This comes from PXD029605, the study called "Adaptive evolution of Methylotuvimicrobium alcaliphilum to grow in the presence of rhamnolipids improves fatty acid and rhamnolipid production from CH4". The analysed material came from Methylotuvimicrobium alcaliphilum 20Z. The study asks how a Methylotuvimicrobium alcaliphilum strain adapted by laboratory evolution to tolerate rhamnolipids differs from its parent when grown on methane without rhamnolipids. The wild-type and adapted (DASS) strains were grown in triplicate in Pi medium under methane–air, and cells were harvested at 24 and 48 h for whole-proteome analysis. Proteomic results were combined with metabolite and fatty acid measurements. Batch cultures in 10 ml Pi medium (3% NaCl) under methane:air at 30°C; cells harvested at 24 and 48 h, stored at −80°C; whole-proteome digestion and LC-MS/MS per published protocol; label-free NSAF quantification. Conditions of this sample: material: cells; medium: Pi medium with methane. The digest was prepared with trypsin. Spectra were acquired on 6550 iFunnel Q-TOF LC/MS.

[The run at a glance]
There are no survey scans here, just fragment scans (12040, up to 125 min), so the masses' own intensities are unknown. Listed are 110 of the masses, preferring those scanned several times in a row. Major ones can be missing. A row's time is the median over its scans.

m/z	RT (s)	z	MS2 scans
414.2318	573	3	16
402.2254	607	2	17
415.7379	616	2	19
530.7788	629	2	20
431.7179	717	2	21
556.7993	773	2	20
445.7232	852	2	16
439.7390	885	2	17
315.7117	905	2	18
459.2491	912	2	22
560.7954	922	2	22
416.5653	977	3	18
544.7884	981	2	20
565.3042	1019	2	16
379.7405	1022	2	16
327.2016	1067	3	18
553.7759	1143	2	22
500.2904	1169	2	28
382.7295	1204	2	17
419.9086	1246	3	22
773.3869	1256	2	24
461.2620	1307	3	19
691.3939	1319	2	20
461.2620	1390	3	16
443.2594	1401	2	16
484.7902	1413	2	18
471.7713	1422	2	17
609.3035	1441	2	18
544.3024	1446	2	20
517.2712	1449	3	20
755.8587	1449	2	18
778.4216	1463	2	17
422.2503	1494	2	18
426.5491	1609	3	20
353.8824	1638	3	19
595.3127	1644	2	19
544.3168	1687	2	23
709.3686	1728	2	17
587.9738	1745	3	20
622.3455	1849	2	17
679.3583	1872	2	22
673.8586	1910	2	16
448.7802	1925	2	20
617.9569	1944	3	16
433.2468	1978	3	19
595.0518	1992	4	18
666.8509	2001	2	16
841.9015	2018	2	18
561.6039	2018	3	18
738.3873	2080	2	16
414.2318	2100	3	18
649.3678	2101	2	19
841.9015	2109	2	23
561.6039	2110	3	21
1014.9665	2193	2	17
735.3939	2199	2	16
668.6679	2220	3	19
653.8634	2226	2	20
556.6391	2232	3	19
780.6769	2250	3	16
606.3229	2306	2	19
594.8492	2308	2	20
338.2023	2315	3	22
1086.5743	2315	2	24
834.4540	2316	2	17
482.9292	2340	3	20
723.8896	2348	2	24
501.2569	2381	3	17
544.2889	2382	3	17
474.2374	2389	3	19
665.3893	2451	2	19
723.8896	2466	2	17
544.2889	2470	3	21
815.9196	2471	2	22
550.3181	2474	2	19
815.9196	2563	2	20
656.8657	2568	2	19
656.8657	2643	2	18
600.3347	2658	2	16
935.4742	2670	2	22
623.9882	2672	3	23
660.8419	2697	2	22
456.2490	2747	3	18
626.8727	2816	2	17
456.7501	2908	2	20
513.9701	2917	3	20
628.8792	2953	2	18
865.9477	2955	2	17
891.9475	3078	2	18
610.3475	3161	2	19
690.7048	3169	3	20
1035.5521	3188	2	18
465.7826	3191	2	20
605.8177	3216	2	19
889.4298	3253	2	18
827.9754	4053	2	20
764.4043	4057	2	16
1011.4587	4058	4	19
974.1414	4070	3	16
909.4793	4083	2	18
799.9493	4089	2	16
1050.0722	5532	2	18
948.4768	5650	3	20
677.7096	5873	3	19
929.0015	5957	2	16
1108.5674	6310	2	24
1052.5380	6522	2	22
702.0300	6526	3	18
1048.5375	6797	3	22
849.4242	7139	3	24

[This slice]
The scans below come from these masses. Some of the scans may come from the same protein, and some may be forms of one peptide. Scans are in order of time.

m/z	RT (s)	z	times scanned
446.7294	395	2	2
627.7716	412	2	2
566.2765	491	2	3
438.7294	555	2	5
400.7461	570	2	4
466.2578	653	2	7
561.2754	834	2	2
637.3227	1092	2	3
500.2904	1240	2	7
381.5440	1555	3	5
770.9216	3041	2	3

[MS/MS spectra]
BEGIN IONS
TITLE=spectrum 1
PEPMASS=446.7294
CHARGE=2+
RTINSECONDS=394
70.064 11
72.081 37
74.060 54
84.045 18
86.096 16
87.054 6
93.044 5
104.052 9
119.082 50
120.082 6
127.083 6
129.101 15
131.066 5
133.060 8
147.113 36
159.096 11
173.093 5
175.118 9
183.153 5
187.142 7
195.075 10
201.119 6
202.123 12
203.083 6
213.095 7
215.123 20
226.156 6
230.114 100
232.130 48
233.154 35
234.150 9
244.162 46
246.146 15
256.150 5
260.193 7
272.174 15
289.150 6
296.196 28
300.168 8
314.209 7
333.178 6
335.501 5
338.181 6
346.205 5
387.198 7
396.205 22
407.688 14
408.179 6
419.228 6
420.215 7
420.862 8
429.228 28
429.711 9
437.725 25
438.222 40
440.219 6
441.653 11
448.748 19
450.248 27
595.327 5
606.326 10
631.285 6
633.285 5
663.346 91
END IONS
Candidates, best first:
- TQGQSFPK (confidence 98%)
Assigned peaks: 230.11 is b2+, 663.35 is y6+, 74.06 is a1+, 244.16 is y2+, 438.22 is p-NH3++, 147.11 is y1+, 437.73 is p-H2O++, 396.21 is y7++, 84.05 is Imm-Q-NH3, 129.10 is y1-H2O+, 70.06 is Imm-P, 606.33 is y5+, 387.20 is y7-H2O++, 226.16 is y2-H2O+, 631.29 is b6-H2O+, 120.08 is Imm-F

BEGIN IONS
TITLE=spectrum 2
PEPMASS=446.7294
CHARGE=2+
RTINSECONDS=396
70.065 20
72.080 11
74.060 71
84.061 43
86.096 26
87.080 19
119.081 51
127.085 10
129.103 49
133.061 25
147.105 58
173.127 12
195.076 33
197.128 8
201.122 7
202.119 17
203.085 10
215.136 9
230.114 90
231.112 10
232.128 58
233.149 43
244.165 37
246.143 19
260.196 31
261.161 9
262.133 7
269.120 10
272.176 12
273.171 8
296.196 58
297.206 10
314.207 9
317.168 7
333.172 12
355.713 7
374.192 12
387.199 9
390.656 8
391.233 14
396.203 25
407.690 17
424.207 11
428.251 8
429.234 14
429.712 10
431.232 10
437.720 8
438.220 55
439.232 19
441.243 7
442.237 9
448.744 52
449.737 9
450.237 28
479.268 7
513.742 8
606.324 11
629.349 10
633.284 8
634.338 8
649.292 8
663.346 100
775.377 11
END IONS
The same precursor as scan 1 and at about the same time. The peaks in common include that scan's b2+, y2+, y5+, y6+ and y7++.
Candidates, best first:
- TQGQSFPK (confidence 99%)
Assigned peaks: 663.35 is y6+, 230.11 is b2+, 74.06 is a1+, 438.22 is p-NH3++, 129.10 is y1-H2O+, 244.17 is y2+, 396.20 is y7++, 70.07 is Imm-P, 202.12 is a2+, 391.23 is y3+, 606.32 is y5+, 387.20 is y7-H2O++, 649.29 is b6+, 437.72 is p-H2O++

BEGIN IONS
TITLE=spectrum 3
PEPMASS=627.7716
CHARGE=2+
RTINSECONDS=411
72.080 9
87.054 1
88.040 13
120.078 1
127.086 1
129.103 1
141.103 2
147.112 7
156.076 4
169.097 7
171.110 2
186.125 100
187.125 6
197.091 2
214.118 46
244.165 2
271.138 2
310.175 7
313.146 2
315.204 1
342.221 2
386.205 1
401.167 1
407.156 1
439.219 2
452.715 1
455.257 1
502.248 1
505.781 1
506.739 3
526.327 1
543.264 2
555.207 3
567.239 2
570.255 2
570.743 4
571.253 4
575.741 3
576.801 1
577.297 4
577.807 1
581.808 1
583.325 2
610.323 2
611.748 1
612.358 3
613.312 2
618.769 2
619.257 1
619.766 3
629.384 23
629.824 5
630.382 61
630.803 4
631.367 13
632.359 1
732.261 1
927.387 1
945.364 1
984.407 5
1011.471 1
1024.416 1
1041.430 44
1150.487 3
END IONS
Candidates, best first:
- NVGGENNMEYK (confidence 99%)
Assigned peaks: 186.13 is a2+, 214.12 is b2+, 1041.43 is y9+, 72.08 is Imm-V, 310.18 is y2+, 147.11 is y1+, 984.41 is y8+, 570.74 is y10++, 571.25 is b6+, 618.77 is p-H2O++, 271.14 is b3+, 439.22 is y3+, 197.09 is b2-NH3+, 570.26 is y4+, 1024.42 is y9-NH3+, 87.05 is a1+, 129.10 is y1-H2O+, 619.26 is p-NH3++, 945.36 is b9+, 927.39 is y7+

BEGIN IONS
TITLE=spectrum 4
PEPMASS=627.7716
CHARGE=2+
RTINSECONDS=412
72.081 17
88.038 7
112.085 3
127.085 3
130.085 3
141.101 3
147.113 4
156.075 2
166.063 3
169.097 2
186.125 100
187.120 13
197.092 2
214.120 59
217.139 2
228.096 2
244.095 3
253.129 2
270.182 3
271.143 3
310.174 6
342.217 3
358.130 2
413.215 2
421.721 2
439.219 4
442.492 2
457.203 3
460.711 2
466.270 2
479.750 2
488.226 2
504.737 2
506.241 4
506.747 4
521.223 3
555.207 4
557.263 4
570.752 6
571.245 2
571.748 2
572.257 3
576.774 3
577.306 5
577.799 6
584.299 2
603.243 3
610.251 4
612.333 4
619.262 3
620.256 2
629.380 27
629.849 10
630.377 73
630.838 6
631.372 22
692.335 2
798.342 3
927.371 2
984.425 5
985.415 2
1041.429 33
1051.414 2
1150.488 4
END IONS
The same precursor as scan 3 and at about the same time. Shared peaks include that scan's b6+, y1+, y2+, y3+, y7+, y8+, y9+ and y10++.
Candidates, best first:
- NVGGENNMEYK (confidence 99%)
Assigned peaks: 186.13 is a2+, 214.12 is b2+, 1041.43 is y9+, 72.08 is Imm-V, 310.17 is y2+, 570.75 is y10++, 984.43 is y8+, 147.11 is y1+, 439.22 is y3+, 457.20 is b5+, 130.09 is y1-NH3+, 798.34 is y6+, 619.26 is p-NH3++, 271.14 is b3+, 244.10 is EN internal, 521.22 is y9++, 253.13 is b3-H2O+, 197.09 is b2-NH3+, 927.37 is y7+, 571.25 is b6+

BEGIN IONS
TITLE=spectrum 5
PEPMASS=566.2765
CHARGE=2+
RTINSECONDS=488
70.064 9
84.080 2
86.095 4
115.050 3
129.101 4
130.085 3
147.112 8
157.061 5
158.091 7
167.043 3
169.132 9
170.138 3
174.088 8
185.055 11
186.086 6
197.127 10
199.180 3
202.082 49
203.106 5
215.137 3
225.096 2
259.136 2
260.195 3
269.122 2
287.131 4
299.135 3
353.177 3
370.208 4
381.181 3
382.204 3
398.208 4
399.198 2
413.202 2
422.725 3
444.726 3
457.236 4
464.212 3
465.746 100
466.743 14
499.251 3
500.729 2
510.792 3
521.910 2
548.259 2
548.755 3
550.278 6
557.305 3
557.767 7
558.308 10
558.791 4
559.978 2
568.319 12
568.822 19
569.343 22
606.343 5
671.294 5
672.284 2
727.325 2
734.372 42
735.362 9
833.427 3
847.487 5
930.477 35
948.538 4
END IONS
Candidates, best first:
- SNPVTDEEIK (confidence 99%)
Assigned peaks: 465.75 is y8++, 202.08 is b2+, 930.48 is y8+, 185.06 is b2-NH3+, 197.13 is PV internal, 70.06 is Imm-P, 169.13 is PV-CO internal, 147.11 is y1+, 174.09 is a2+, 557.77 is p-NH3++, 86.10 is Imm-L/I, 398.21 is b4+, 457.24 is y8-NH3++, 129.10 is y1-H2O+, 370.21 is a4+, 299.14 is b3+, 260.20 is y2+, 130.09 is y1-NH3+, 381.18 is b4-NH3+, 833.43 is y7+, 499.25 is b5+, 413.20 is PVTD internal, 84.08 is Imm-K-NH3

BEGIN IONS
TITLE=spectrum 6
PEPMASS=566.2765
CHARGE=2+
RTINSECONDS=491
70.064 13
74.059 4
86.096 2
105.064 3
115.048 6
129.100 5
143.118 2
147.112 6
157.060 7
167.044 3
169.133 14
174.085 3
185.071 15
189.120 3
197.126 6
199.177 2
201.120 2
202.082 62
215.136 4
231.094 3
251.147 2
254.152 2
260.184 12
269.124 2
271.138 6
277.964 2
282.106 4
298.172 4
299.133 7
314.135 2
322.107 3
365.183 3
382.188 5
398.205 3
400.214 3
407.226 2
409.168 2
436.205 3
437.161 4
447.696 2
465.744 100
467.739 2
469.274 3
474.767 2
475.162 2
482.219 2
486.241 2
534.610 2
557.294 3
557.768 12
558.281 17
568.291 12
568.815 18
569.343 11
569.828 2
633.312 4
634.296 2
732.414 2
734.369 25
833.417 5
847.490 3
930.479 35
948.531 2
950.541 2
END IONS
Same precursor as scan 5 and at about the same time. Recurring here: scan 5's b2+, b3+, b4+, y1+, y7+, y8+ and y8++.
Candidates, best first:
- SNPVTDEEIK (confidence 99%)
Assigned peaks: 465.74 is y8++, 202.08 is b2+, 930.48 is y8+, 734.37 is y6+, 70.06 is Imm-P, 557.77 is p-NH3++, 299.13 is b3+, 147.11 is y1+, 271.14 is a3+, 833.42 is y7+, 282.11 is b3-NH3+, 633.31 is y5+, 74.06 is Imm-T, 398.21 is b4+, 174.09 is a2+, 482.22 is b5-NH3+, 86.10 is Imm-L/I

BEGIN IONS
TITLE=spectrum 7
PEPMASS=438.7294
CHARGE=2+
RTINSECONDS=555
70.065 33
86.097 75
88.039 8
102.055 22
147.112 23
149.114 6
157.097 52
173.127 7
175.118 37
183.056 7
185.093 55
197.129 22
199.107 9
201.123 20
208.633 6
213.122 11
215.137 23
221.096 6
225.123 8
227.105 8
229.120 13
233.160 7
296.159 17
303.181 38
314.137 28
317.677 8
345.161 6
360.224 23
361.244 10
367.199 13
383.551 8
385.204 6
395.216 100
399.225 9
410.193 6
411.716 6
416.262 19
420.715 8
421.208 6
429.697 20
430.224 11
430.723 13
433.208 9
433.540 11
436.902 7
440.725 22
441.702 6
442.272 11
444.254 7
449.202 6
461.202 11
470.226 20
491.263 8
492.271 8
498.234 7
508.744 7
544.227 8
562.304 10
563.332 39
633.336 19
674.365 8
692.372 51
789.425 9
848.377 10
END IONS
Candidates, best first:
- SPEFIQR (confidence 99%)
Assigned peaks: 395.22 is y6++, 86.10 is Imm-L/I, 185.09 is b2+, 157.10 is a2+, 692.37 is y5+, 563.33 is y4+, 303.18 is y2+, 175.12 is y1+, 70.07 is Imm-P, 314.14 is b3+, 102.06 is Imm-E, 416.26 is y3+, 461.20 is b4+, 430.22 is p-NH3++, 199.11 is PE-CO internal, 789.43 is y6+, 433.21 is a4+, 227.11 is PE internal, 674.37 is y5-H2O+

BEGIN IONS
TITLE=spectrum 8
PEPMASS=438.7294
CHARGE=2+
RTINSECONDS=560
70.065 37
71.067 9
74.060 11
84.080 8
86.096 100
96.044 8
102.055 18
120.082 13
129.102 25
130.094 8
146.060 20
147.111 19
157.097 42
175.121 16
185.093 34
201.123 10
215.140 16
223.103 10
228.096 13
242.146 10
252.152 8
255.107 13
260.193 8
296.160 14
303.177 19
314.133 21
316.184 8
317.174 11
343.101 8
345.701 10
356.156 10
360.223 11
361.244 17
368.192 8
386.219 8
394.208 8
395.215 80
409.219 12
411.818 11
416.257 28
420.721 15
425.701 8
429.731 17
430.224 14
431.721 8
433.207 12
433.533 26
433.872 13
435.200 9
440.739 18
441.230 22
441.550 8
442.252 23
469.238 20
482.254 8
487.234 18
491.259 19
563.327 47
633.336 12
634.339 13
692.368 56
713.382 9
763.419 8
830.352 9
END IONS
The same precursor as scan 7 and at about the same time. Shared peaks include that scan's b2+, b3+, y1+, y2+, y3+, y4+, y5+ and y6++.
Candidates, best first:
- SPEFIQR (confidence 99%)
Assigned peaks: 86.10 is Imm-L/I, 395.22 is y6++, 692.37 is y5+, 563.33 is y4+, 157.10 is a2+, 70.07 is Imm-P, 185.09 is b2+, 416.26 is y3+, 314.13 is b3+, 303.18 is y2+, 102.06 is Imm-E, 429.73 is p-H2O++, 175.12 is y1+, 430.22 is p-NH3++, 120.08 is Imm-F

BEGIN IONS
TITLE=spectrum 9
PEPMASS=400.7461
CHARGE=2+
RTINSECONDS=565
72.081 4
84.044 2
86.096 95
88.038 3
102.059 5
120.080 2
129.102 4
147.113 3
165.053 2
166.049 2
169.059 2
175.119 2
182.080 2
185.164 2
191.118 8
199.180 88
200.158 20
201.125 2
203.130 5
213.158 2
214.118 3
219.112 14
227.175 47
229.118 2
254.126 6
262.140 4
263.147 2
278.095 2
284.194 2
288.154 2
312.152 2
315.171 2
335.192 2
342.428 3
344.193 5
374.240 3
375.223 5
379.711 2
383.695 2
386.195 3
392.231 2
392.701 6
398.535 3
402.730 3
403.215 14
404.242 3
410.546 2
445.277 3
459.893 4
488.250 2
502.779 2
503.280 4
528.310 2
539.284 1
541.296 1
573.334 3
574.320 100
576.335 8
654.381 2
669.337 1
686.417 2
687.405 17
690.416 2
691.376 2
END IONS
Candidates, best first:
- IIAQLDK (confidence 99%)
Assigned peaks: 574.32 is y5+, 86.10 is Imm-L/I, 199.18 is a2+, 227.18 is b2+, 687.41 is y6+, 375.22 is y3+, 262.14 is y2+, 129.10 is y1-H2O+, 503.28 is y4+, 147.11 is y1+, 88.04 is Imm-D, 229.12 is LD internal, 84.04 is Imm-Q-NH3, 392.23 is p-NH3++, 201.13 is LD-CO internal, 654.38 is b6+

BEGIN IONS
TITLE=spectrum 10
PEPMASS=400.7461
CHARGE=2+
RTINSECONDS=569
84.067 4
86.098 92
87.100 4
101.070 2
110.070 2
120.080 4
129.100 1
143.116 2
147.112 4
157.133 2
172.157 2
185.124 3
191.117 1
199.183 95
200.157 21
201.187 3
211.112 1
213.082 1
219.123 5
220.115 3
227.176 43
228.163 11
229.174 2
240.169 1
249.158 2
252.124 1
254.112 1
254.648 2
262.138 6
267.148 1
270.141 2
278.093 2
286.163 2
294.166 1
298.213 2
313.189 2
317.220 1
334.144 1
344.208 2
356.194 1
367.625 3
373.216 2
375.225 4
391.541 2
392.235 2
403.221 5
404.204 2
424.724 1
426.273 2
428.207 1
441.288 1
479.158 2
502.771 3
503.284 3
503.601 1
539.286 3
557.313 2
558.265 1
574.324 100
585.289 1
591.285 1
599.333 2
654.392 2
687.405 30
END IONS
The same precursor as scan 9 and at about the same time. Recurring here: scan 9's b2+, b6+, y1+, y2+, y3+, y4+, y5+ and y6+.
Candidates, best first:
- IIAQLDK (confidence 99%)
Assigned peaks: 574.32 is y5+, 199.18 is a2+, 86.10 is Imm-L/I, 227.18 is b2+, 687.41 is y6+, 262.14 is y2+, 375.23 is y3+, 147.11 is y1+, 87.10 is Imm-L/I isotope, 503.28 is y4+, 392.24 is p-NH3++, 344.21 is y6++, 298.21 is b3+, 426.27 is b4+, 313.19 is IAQ internal, 654.39 is b6+

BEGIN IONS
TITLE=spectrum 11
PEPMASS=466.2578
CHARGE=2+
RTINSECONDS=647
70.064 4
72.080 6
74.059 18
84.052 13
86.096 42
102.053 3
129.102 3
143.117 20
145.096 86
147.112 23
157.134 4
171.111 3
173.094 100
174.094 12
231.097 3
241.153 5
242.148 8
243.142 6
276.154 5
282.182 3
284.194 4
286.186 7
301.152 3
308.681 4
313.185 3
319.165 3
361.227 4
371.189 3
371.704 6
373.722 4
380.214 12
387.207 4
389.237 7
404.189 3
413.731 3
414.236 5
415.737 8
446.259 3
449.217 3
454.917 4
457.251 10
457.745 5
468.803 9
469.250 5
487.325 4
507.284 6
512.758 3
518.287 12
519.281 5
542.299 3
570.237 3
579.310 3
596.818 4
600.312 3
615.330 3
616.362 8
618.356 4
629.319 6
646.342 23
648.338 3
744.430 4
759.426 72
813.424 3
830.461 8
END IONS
Candidates, best first:
- TALQELEK (confidence 99%)
Assigned peaks: 173.09 is b2+, 145.10 is a2+, 759.43 is y6+, 86.10 is Imm-L/I, 646.34 is y5+, 147.11 is y1+, 74.06 is a1+, 380.21 is y6++, 518.29 is y4+, 457.25 is p-H2O++, 830.46 is y7+, 242.15 is LQ internal, 415.74 is y7++, 389.24 is y3+, 629.32 is y5-NH3+, 371.70 is y6-NH3++, 276.15 is y2+, 457.75 is p-NH3++, 414.24 is b4+, 129.10 is y1-H2O+, 313.19 is ALQ internal, 813.42 is y7-NH3+

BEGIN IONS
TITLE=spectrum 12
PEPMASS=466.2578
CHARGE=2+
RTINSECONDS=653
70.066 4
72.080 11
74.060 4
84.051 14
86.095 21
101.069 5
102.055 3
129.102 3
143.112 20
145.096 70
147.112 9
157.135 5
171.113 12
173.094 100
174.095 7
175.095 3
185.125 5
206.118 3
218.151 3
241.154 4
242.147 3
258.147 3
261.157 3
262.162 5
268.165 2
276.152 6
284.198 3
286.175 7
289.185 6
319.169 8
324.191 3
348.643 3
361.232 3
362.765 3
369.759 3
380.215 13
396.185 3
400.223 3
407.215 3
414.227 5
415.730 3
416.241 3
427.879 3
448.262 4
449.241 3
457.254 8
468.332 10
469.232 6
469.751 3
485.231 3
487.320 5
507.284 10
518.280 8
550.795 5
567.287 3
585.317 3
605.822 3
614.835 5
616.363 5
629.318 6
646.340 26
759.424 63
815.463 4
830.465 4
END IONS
Same precursor as scan 11 and at about the same time. Shared peaks include scan 11's y1+, y2+, y4+, y5+, y6+, y6++, y7+ and y7++.
Candidates, best first:
- TALQELEK (confidence 99%)
Assigned peaks: 173.09 is b2+, 145.10 is a2+, 759.42 is y6+, 646.34 is y5+, 86.10 is Imm-L/I, 380.22 is y6++, 147.11 is y1+, 457.25 is p-H2O++, 518.28 is y4+, 174.10 is b2+ isotope, 286.18 is b3+, 629.32 is y5-NH3+, 276.15 is y2+, 414.23 is b4+, 101.07 is Imm-Q, 74.06 is a1+, 830.47 is y7+, 242.15 is LQ internal, 258.15 is y2-H2O+, 415.73 is y7++, 102.06 is Imm-E, 407.22 is y7-NH3++, 129.10 is y1-H2O+, 268.17 is b3-H2O+

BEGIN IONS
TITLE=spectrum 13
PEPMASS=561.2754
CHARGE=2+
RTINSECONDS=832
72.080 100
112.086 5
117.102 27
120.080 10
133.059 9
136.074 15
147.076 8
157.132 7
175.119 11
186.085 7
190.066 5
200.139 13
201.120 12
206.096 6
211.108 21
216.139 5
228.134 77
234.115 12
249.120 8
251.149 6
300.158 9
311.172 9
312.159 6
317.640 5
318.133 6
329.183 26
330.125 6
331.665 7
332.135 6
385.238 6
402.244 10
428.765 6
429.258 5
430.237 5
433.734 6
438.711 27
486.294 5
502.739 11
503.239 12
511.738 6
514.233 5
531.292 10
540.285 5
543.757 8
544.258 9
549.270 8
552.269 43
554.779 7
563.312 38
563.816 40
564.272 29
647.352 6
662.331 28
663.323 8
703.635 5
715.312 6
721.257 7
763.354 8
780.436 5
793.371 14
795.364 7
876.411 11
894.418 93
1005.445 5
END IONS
Candidates, best first:
- VQTMMENLR (confidence 99%)
Assigned peaks: 72.08 is Imm-V, 894.42 is y7+, 228.13 is b2+, 552.27 is p-H2O++, 662.33 is y5+, 438.71 is y7-H2O++, 329.18 is b3+, 211.11 is b2-NH3+, 793.37 is y6+, 200.14 is a2+, 503.24 is y8-H2O++ isotope, 876.41 is y7-H2O+, 175.12 is y1+, 502.74 is y8-H2O++, 531.29 is y4+, 402.24 is y3+, 311.17 is b3-H2O+, 331.67 is y5++, 312.16 is b3-NH3+, 511.74 is y8++, 112.09 is Imm-R-NH3, 1005.45 is y8-NH3+

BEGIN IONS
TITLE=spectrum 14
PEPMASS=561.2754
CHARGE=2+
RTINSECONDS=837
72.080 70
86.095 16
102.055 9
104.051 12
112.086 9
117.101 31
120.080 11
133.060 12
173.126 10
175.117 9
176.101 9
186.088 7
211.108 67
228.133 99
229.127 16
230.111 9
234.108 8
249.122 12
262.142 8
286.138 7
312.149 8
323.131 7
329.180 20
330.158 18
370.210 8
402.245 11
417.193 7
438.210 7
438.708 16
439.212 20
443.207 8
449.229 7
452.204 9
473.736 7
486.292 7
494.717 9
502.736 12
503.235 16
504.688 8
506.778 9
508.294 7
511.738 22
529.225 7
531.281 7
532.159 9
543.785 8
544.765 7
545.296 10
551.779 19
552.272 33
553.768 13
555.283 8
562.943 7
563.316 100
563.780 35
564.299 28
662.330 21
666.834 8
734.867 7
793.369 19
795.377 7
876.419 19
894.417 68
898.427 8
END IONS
Same precursor as scan 13 and at about the same time. Shared peaks include that scan's b3+, y1+, y3+, y4+, y5+, y6+, y7+ and y8++.
Candidates, best first:
- VQTMMENLR (confidence 99%)
Assigned peaks: 228.13 is b2+, 72.08 is Imm-V, 894.42 is y7+, 211.11 is b2-NH3+, 552.27 is p-H2O++, 511.74 is y8++, 662.33 is y5+, 329.18 is b3+, 876.42 is y7-H2O+, 793.37 is y6+, 503.24 is y8-NH3++, 438.71 is y7-H2O++, 86.10 is Imm-L/I, 104.05 is Imm-M, 502.74 is y8-H2O++, 402.25 is y3+, 102.06 is Imm-E, 112.09 is Imm-R-NH3, 175.12 is y1+, 230.11 is QT internal, 312.15 is b3-NH3+, 531.28 is y4+

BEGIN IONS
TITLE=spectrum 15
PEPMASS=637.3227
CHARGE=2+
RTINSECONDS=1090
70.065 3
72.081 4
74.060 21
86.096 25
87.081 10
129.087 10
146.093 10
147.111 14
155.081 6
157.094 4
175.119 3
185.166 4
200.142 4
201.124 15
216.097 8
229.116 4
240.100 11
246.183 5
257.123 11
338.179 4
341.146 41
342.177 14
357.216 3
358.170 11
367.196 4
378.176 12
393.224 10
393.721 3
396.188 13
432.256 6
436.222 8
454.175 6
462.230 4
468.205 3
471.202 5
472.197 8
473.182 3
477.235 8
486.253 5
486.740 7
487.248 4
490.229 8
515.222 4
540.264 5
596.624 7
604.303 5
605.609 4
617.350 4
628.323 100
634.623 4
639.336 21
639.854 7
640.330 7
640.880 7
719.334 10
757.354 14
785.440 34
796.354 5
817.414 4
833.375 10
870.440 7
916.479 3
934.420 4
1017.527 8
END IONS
Candidates, best first:
- QQTMPALEEVK (confidence 99%)
Assigned peaks: 628.32 is p-H2O++, 341.15 is b3-NH3+, 785.44 is y7+, 86.10 is Imm-L/I, 639.34 is PALEEV internal, 74.06 is Imm-T, 201.12 is EV-CO internal, 147.11 is y1+, 240.10 is b2-NH3+, 257.12 is b2+, 358.17 is b3+, 393.22 is y7++, 1017.53 is y9+, 540.26 is PALEE internal, 486.25 is y4-H2O+, 246.18 is y2+, 471.20 is b4-H2O+, 487.25 is y4-NH3+, 229.12 is EV internal, 72.08 is Imm-V, 617.35 is y5+, 357.22 is y3-H2O+, 70.07 is Imm-P, 916.48 is y8+

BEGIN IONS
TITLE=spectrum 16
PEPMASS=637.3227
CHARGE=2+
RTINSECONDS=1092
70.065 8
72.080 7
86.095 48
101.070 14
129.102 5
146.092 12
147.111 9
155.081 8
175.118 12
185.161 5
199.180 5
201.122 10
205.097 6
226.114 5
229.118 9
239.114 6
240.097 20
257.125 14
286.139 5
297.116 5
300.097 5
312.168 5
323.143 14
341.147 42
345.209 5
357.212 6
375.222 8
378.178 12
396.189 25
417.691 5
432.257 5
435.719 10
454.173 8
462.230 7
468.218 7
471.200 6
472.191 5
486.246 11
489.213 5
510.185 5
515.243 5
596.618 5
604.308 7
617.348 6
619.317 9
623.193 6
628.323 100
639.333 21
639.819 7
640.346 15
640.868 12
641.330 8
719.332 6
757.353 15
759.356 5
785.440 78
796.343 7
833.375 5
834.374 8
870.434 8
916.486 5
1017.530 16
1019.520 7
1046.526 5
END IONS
Same precursor as scan 15 and at about the same time. Shared peaks include that scan's b2+, y1+, y5+, y7+, y8+ and y9+.
Candidates, best first:
- QQTMPALEEVK (confidence 99%)
Assigned peaks: 628.32 is p-H2O++, 785.44 is y7+, 86.10 is Imm-L/I, 341.15 is b3-NH3+, 639.33 is PALEEV internal, 240.10 is b2-NH3+, 1017.53 is y9+, 101.07 is a1+, 257.13 is b2+, 201.12 is EV-CO internal, 147.11 is y1+, 229.12 is EV internal, 70.07 is Imm-P, 375.22 is y3+, 72.08 is Imm-V, 617.35 is y5+, 239.11 is b2-H2O+, 471.20 is b4-H2O+, 357.21 is y3-H2O+, 472.19 is b4-NH3+, 129.10 is y1-H2O+, 489.21 is b4+, 916.49 is y8+

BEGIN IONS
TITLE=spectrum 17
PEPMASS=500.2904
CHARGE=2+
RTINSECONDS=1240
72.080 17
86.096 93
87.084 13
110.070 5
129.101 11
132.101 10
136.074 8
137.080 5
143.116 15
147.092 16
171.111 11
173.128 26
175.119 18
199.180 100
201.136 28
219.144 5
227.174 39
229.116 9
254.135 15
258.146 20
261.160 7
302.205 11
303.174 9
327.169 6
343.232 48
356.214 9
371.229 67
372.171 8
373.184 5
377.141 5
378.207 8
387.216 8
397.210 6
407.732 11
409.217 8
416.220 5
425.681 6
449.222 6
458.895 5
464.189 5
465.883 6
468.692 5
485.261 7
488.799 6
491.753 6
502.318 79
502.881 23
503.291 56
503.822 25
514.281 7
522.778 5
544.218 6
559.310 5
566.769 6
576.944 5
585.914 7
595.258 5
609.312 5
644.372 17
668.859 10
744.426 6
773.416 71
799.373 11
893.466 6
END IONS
Candidates, best first:
- LIEELVQR (confidence 95%)
Assigned peaks: 199.18 is a2+, 86.10 is Imm-L/I, 773.42 is y6+, 227.17 is b2+, 175.12 is y1+, 72.08 is Imm-V, 644.37 is y5+, 303.17 is y2+, 356.21 is b3+, 378.21 is y6-H2O++, 387.22 is y6++, 485.26 is b4+

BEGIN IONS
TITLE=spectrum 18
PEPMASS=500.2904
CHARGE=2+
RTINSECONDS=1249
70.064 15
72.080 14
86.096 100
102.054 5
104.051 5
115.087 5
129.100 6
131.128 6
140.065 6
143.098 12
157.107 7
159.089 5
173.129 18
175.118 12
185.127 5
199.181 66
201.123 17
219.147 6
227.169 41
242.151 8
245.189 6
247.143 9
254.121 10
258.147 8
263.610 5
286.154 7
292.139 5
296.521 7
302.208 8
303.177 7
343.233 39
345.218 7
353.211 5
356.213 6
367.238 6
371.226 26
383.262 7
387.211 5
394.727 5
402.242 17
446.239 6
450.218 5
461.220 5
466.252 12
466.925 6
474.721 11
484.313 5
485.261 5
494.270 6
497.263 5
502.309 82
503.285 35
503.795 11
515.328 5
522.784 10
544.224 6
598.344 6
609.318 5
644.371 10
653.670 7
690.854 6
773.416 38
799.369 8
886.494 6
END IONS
Same precursor as scan 17 and at about the same time. Shared peaks include scan 17's b3+, b4+, y1+, y2+, y5+, y6+ and y6++.
Candidates, best first:
- LIEELVQR (confidence 99%)
Assigned peaks: 86.10 is Imm-L/I, 199.18 is a2+, 773.42 is y6+, 402.24 is y3+, 72.08 is Imm-V, 175.12 is y1+, 644.37 is y5+, 286.15 is y2-NH3+, 303.18 is y2+, 157.11 is y1-H2O+, 598.34 is b5+, 886.49 is y7+, 356.21 is b3+, 387.21 is y6++, 485.26 is b4+, 515.33 is y4+, 102.05 is Imm-E

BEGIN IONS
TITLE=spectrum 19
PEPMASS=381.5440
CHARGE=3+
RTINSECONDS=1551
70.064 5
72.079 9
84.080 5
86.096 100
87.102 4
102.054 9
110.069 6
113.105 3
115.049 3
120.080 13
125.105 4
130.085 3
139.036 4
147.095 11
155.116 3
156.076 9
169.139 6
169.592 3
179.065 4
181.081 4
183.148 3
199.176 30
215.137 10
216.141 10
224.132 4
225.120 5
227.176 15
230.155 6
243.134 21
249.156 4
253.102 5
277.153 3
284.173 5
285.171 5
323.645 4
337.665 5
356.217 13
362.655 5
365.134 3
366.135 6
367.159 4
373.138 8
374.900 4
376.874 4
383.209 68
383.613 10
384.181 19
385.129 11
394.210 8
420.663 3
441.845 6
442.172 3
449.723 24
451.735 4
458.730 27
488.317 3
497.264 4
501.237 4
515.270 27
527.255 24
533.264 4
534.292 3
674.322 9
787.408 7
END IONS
Candidates, best first:
- LIELFGGEHK (confidence 99%)
Assigned peaks: 86.10 is Imm-L/I, 458.73 is y8++, 515.27 is y9++, 449.72 is y8-H2O++, 527.26 is y5+, 243.13 is IE internal, 227.18 is b2+, 120.08 is Imm-F, 356.22 is b3+, 215.14 is IE-CO internal, 102.05 is Imm-E, 674.32 is y6+, 394.21 is y7++, 787.41 is y7+, 110.07 is Imm-H, 84.08 is Imm-K-NH3, 337.67 is y6++, 284.17 is y2+, 115.05 is GG internal, 130.09 is y1-NH3+

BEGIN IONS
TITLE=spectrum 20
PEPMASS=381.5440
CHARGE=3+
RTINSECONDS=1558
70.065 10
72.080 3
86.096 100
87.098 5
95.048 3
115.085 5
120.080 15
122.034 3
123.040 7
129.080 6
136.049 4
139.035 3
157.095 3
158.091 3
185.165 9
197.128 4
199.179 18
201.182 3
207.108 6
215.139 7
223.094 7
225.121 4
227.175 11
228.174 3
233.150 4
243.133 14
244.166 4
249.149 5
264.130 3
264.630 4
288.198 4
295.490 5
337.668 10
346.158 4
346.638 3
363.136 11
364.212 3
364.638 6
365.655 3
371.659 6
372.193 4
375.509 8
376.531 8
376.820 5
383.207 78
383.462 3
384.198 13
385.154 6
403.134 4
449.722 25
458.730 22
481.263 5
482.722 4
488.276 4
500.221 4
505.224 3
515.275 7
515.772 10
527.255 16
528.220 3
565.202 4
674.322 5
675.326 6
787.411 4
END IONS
Same precursor as scan 19 and at about the same time. Recurring here: that scan's b2+, y5+, y6+, y6++, y7+, y8++ and y9++.
Candidates, best first:
- LIELFGGEHK (confidence 99%)
Assigned peaks: 86.10 is Imm-L/I, 449.72 is y8-H2O++, 458.73 is y8++, 199.18 is a2+, 527.26 is y5+, 120.08 is Imm-F, 243.13 is IE internal, 227.18 is b2+, 337.67 is y6++, 215.14 is IE-CO internal, 515.28 is y9++, 207.11 is y3++, 87.10 is Imm-L/I isotope, 674.32 is y6+, 225.12 is IE-H2O internal, 787.41 is y7+, 264.13 is y5++

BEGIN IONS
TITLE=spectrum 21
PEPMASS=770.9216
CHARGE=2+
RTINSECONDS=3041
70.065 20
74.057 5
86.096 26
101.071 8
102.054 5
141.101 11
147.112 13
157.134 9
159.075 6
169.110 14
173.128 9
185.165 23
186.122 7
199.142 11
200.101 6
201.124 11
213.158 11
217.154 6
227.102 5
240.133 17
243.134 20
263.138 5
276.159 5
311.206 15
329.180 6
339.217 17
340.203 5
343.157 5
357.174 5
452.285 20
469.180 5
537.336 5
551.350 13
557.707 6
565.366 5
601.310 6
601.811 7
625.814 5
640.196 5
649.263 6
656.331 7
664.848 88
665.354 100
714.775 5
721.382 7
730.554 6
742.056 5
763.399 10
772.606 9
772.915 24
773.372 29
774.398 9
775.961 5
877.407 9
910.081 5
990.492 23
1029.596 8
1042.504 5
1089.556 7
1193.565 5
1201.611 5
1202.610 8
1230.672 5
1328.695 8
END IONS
Candidates, best first:
- VLPAAVINEMVQEK (confidence 99%)
Assigned peaks: 665.35 is y12++ isotope, 664.85 is y12++, 86.10 is Imm-L/I, 185.17 is a2+, 990.49 is y8+, 70.07 is Imm-P, 452.29 is b5+, 240.13 is PAA internal, 551.35 is b6+, 147.11 is y1+, 213.16 is b2+, 877.41 is y7+, 1328.70 is y12+, 101.07 is Imm-Q, 721.38 is y13++, 1089.56 is y9+, 656.33 is y12-NH3++, 357.17 is INE internal, 102.05 is Imm-E, 276.16 is y2+

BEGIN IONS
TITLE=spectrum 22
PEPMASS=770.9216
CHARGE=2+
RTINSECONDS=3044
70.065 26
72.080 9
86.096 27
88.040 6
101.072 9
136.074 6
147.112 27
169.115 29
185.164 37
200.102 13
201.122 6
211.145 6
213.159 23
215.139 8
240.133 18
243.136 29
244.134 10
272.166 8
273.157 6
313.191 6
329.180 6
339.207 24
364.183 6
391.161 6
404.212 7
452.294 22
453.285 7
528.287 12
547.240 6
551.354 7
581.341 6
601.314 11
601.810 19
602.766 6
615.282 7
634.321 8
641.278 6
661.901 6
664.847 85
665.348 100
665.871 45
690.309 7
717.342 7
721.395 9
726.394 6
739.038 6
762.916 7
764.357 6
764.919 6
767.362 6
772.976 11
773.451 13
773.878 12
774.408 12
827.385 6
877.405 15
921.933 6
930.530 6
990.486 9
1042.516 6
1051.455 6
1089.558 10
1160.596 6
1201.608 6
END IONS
The same precursor as scan 21 and at about the same time. Recurring here: that scan's b2+, b6+, y1+, y7+, y8+, y9+ and y12++.
Candidates, best first:
- VLPAAVINEMVQEK (confidence 99%)
Assigned peaks: 665.35 is y12++ isotope, 664.85 is y12++, 185.16 is a2+, 86.10 is Imm-L/I, 147.11 is y1+, 70.07 is Imm-P, 213.16 is b2+, 240.13 is PAA internal, 877.41 is y7+, 1089.56 is y9+, 72.08 is Imm-V, 101.07 is Imm-Q, 990.49 is y8+, 634.32 is y5+, 551.35 is b6+, 404.21 is y3+, 1160.60 is y10+

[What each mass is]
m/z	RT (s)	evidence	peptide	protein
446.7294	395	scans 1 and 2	TQGQSFPK	peptidylprolyl isomerase (G4T1U2)
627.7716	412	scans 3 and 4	NVGGENNMEYK	peptidylprolyl isomerase (G4T1U2)
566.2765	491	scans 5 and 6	SNPVTDEEIK	peptidylprolyl isomerase (G4T1U2)
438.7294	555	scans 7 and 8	SPEFIQR	peptidylprolyl isomerase (G4T1U2)
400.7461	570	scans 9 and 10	IIAQLDK	peptidylprolyl isomerase (G4T1U2)
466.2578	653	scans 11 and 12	TALQELEK	peptidylprolyl isomerase (G4T1U2)
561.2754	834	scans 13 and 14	VQTMMENLR	peptidylprolyl isomerase (G4T1U2)
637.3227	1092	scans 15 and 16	QQTMPALEEVK	peptidylprolyl isomerase (G4T1U2)
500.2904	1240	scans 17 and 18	LIEELVQR	peptidylprolyl isomerase (G4T1U2)
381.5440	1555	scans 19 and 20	LIELFGGEHK	rdgC
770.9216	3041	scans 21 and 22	VLPAAVINEMVQEK	rdgC

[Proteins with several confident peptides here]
- Scans 1, 2, 3, 4, 5, 6, 7, 8, 9, 10, 11, 12, 13, 14, 15, 16, 17 and 18: 9 peptides of peptidylprolyl isomerase (MEALZ_1838, G4T1U2). These scans cover residues 50-57, 63-70, 73-80, 95-101, 121-130, 136-146, 161-167, 235-245 and 257-265 of its 323 residues.
- Scans 19, 20, 21 and 22: 2 peptides of Recombination-associated protein RdgC (rdgC, G4SVE3). These scans cover residues 73-86 and 292-301 of its 302 residues.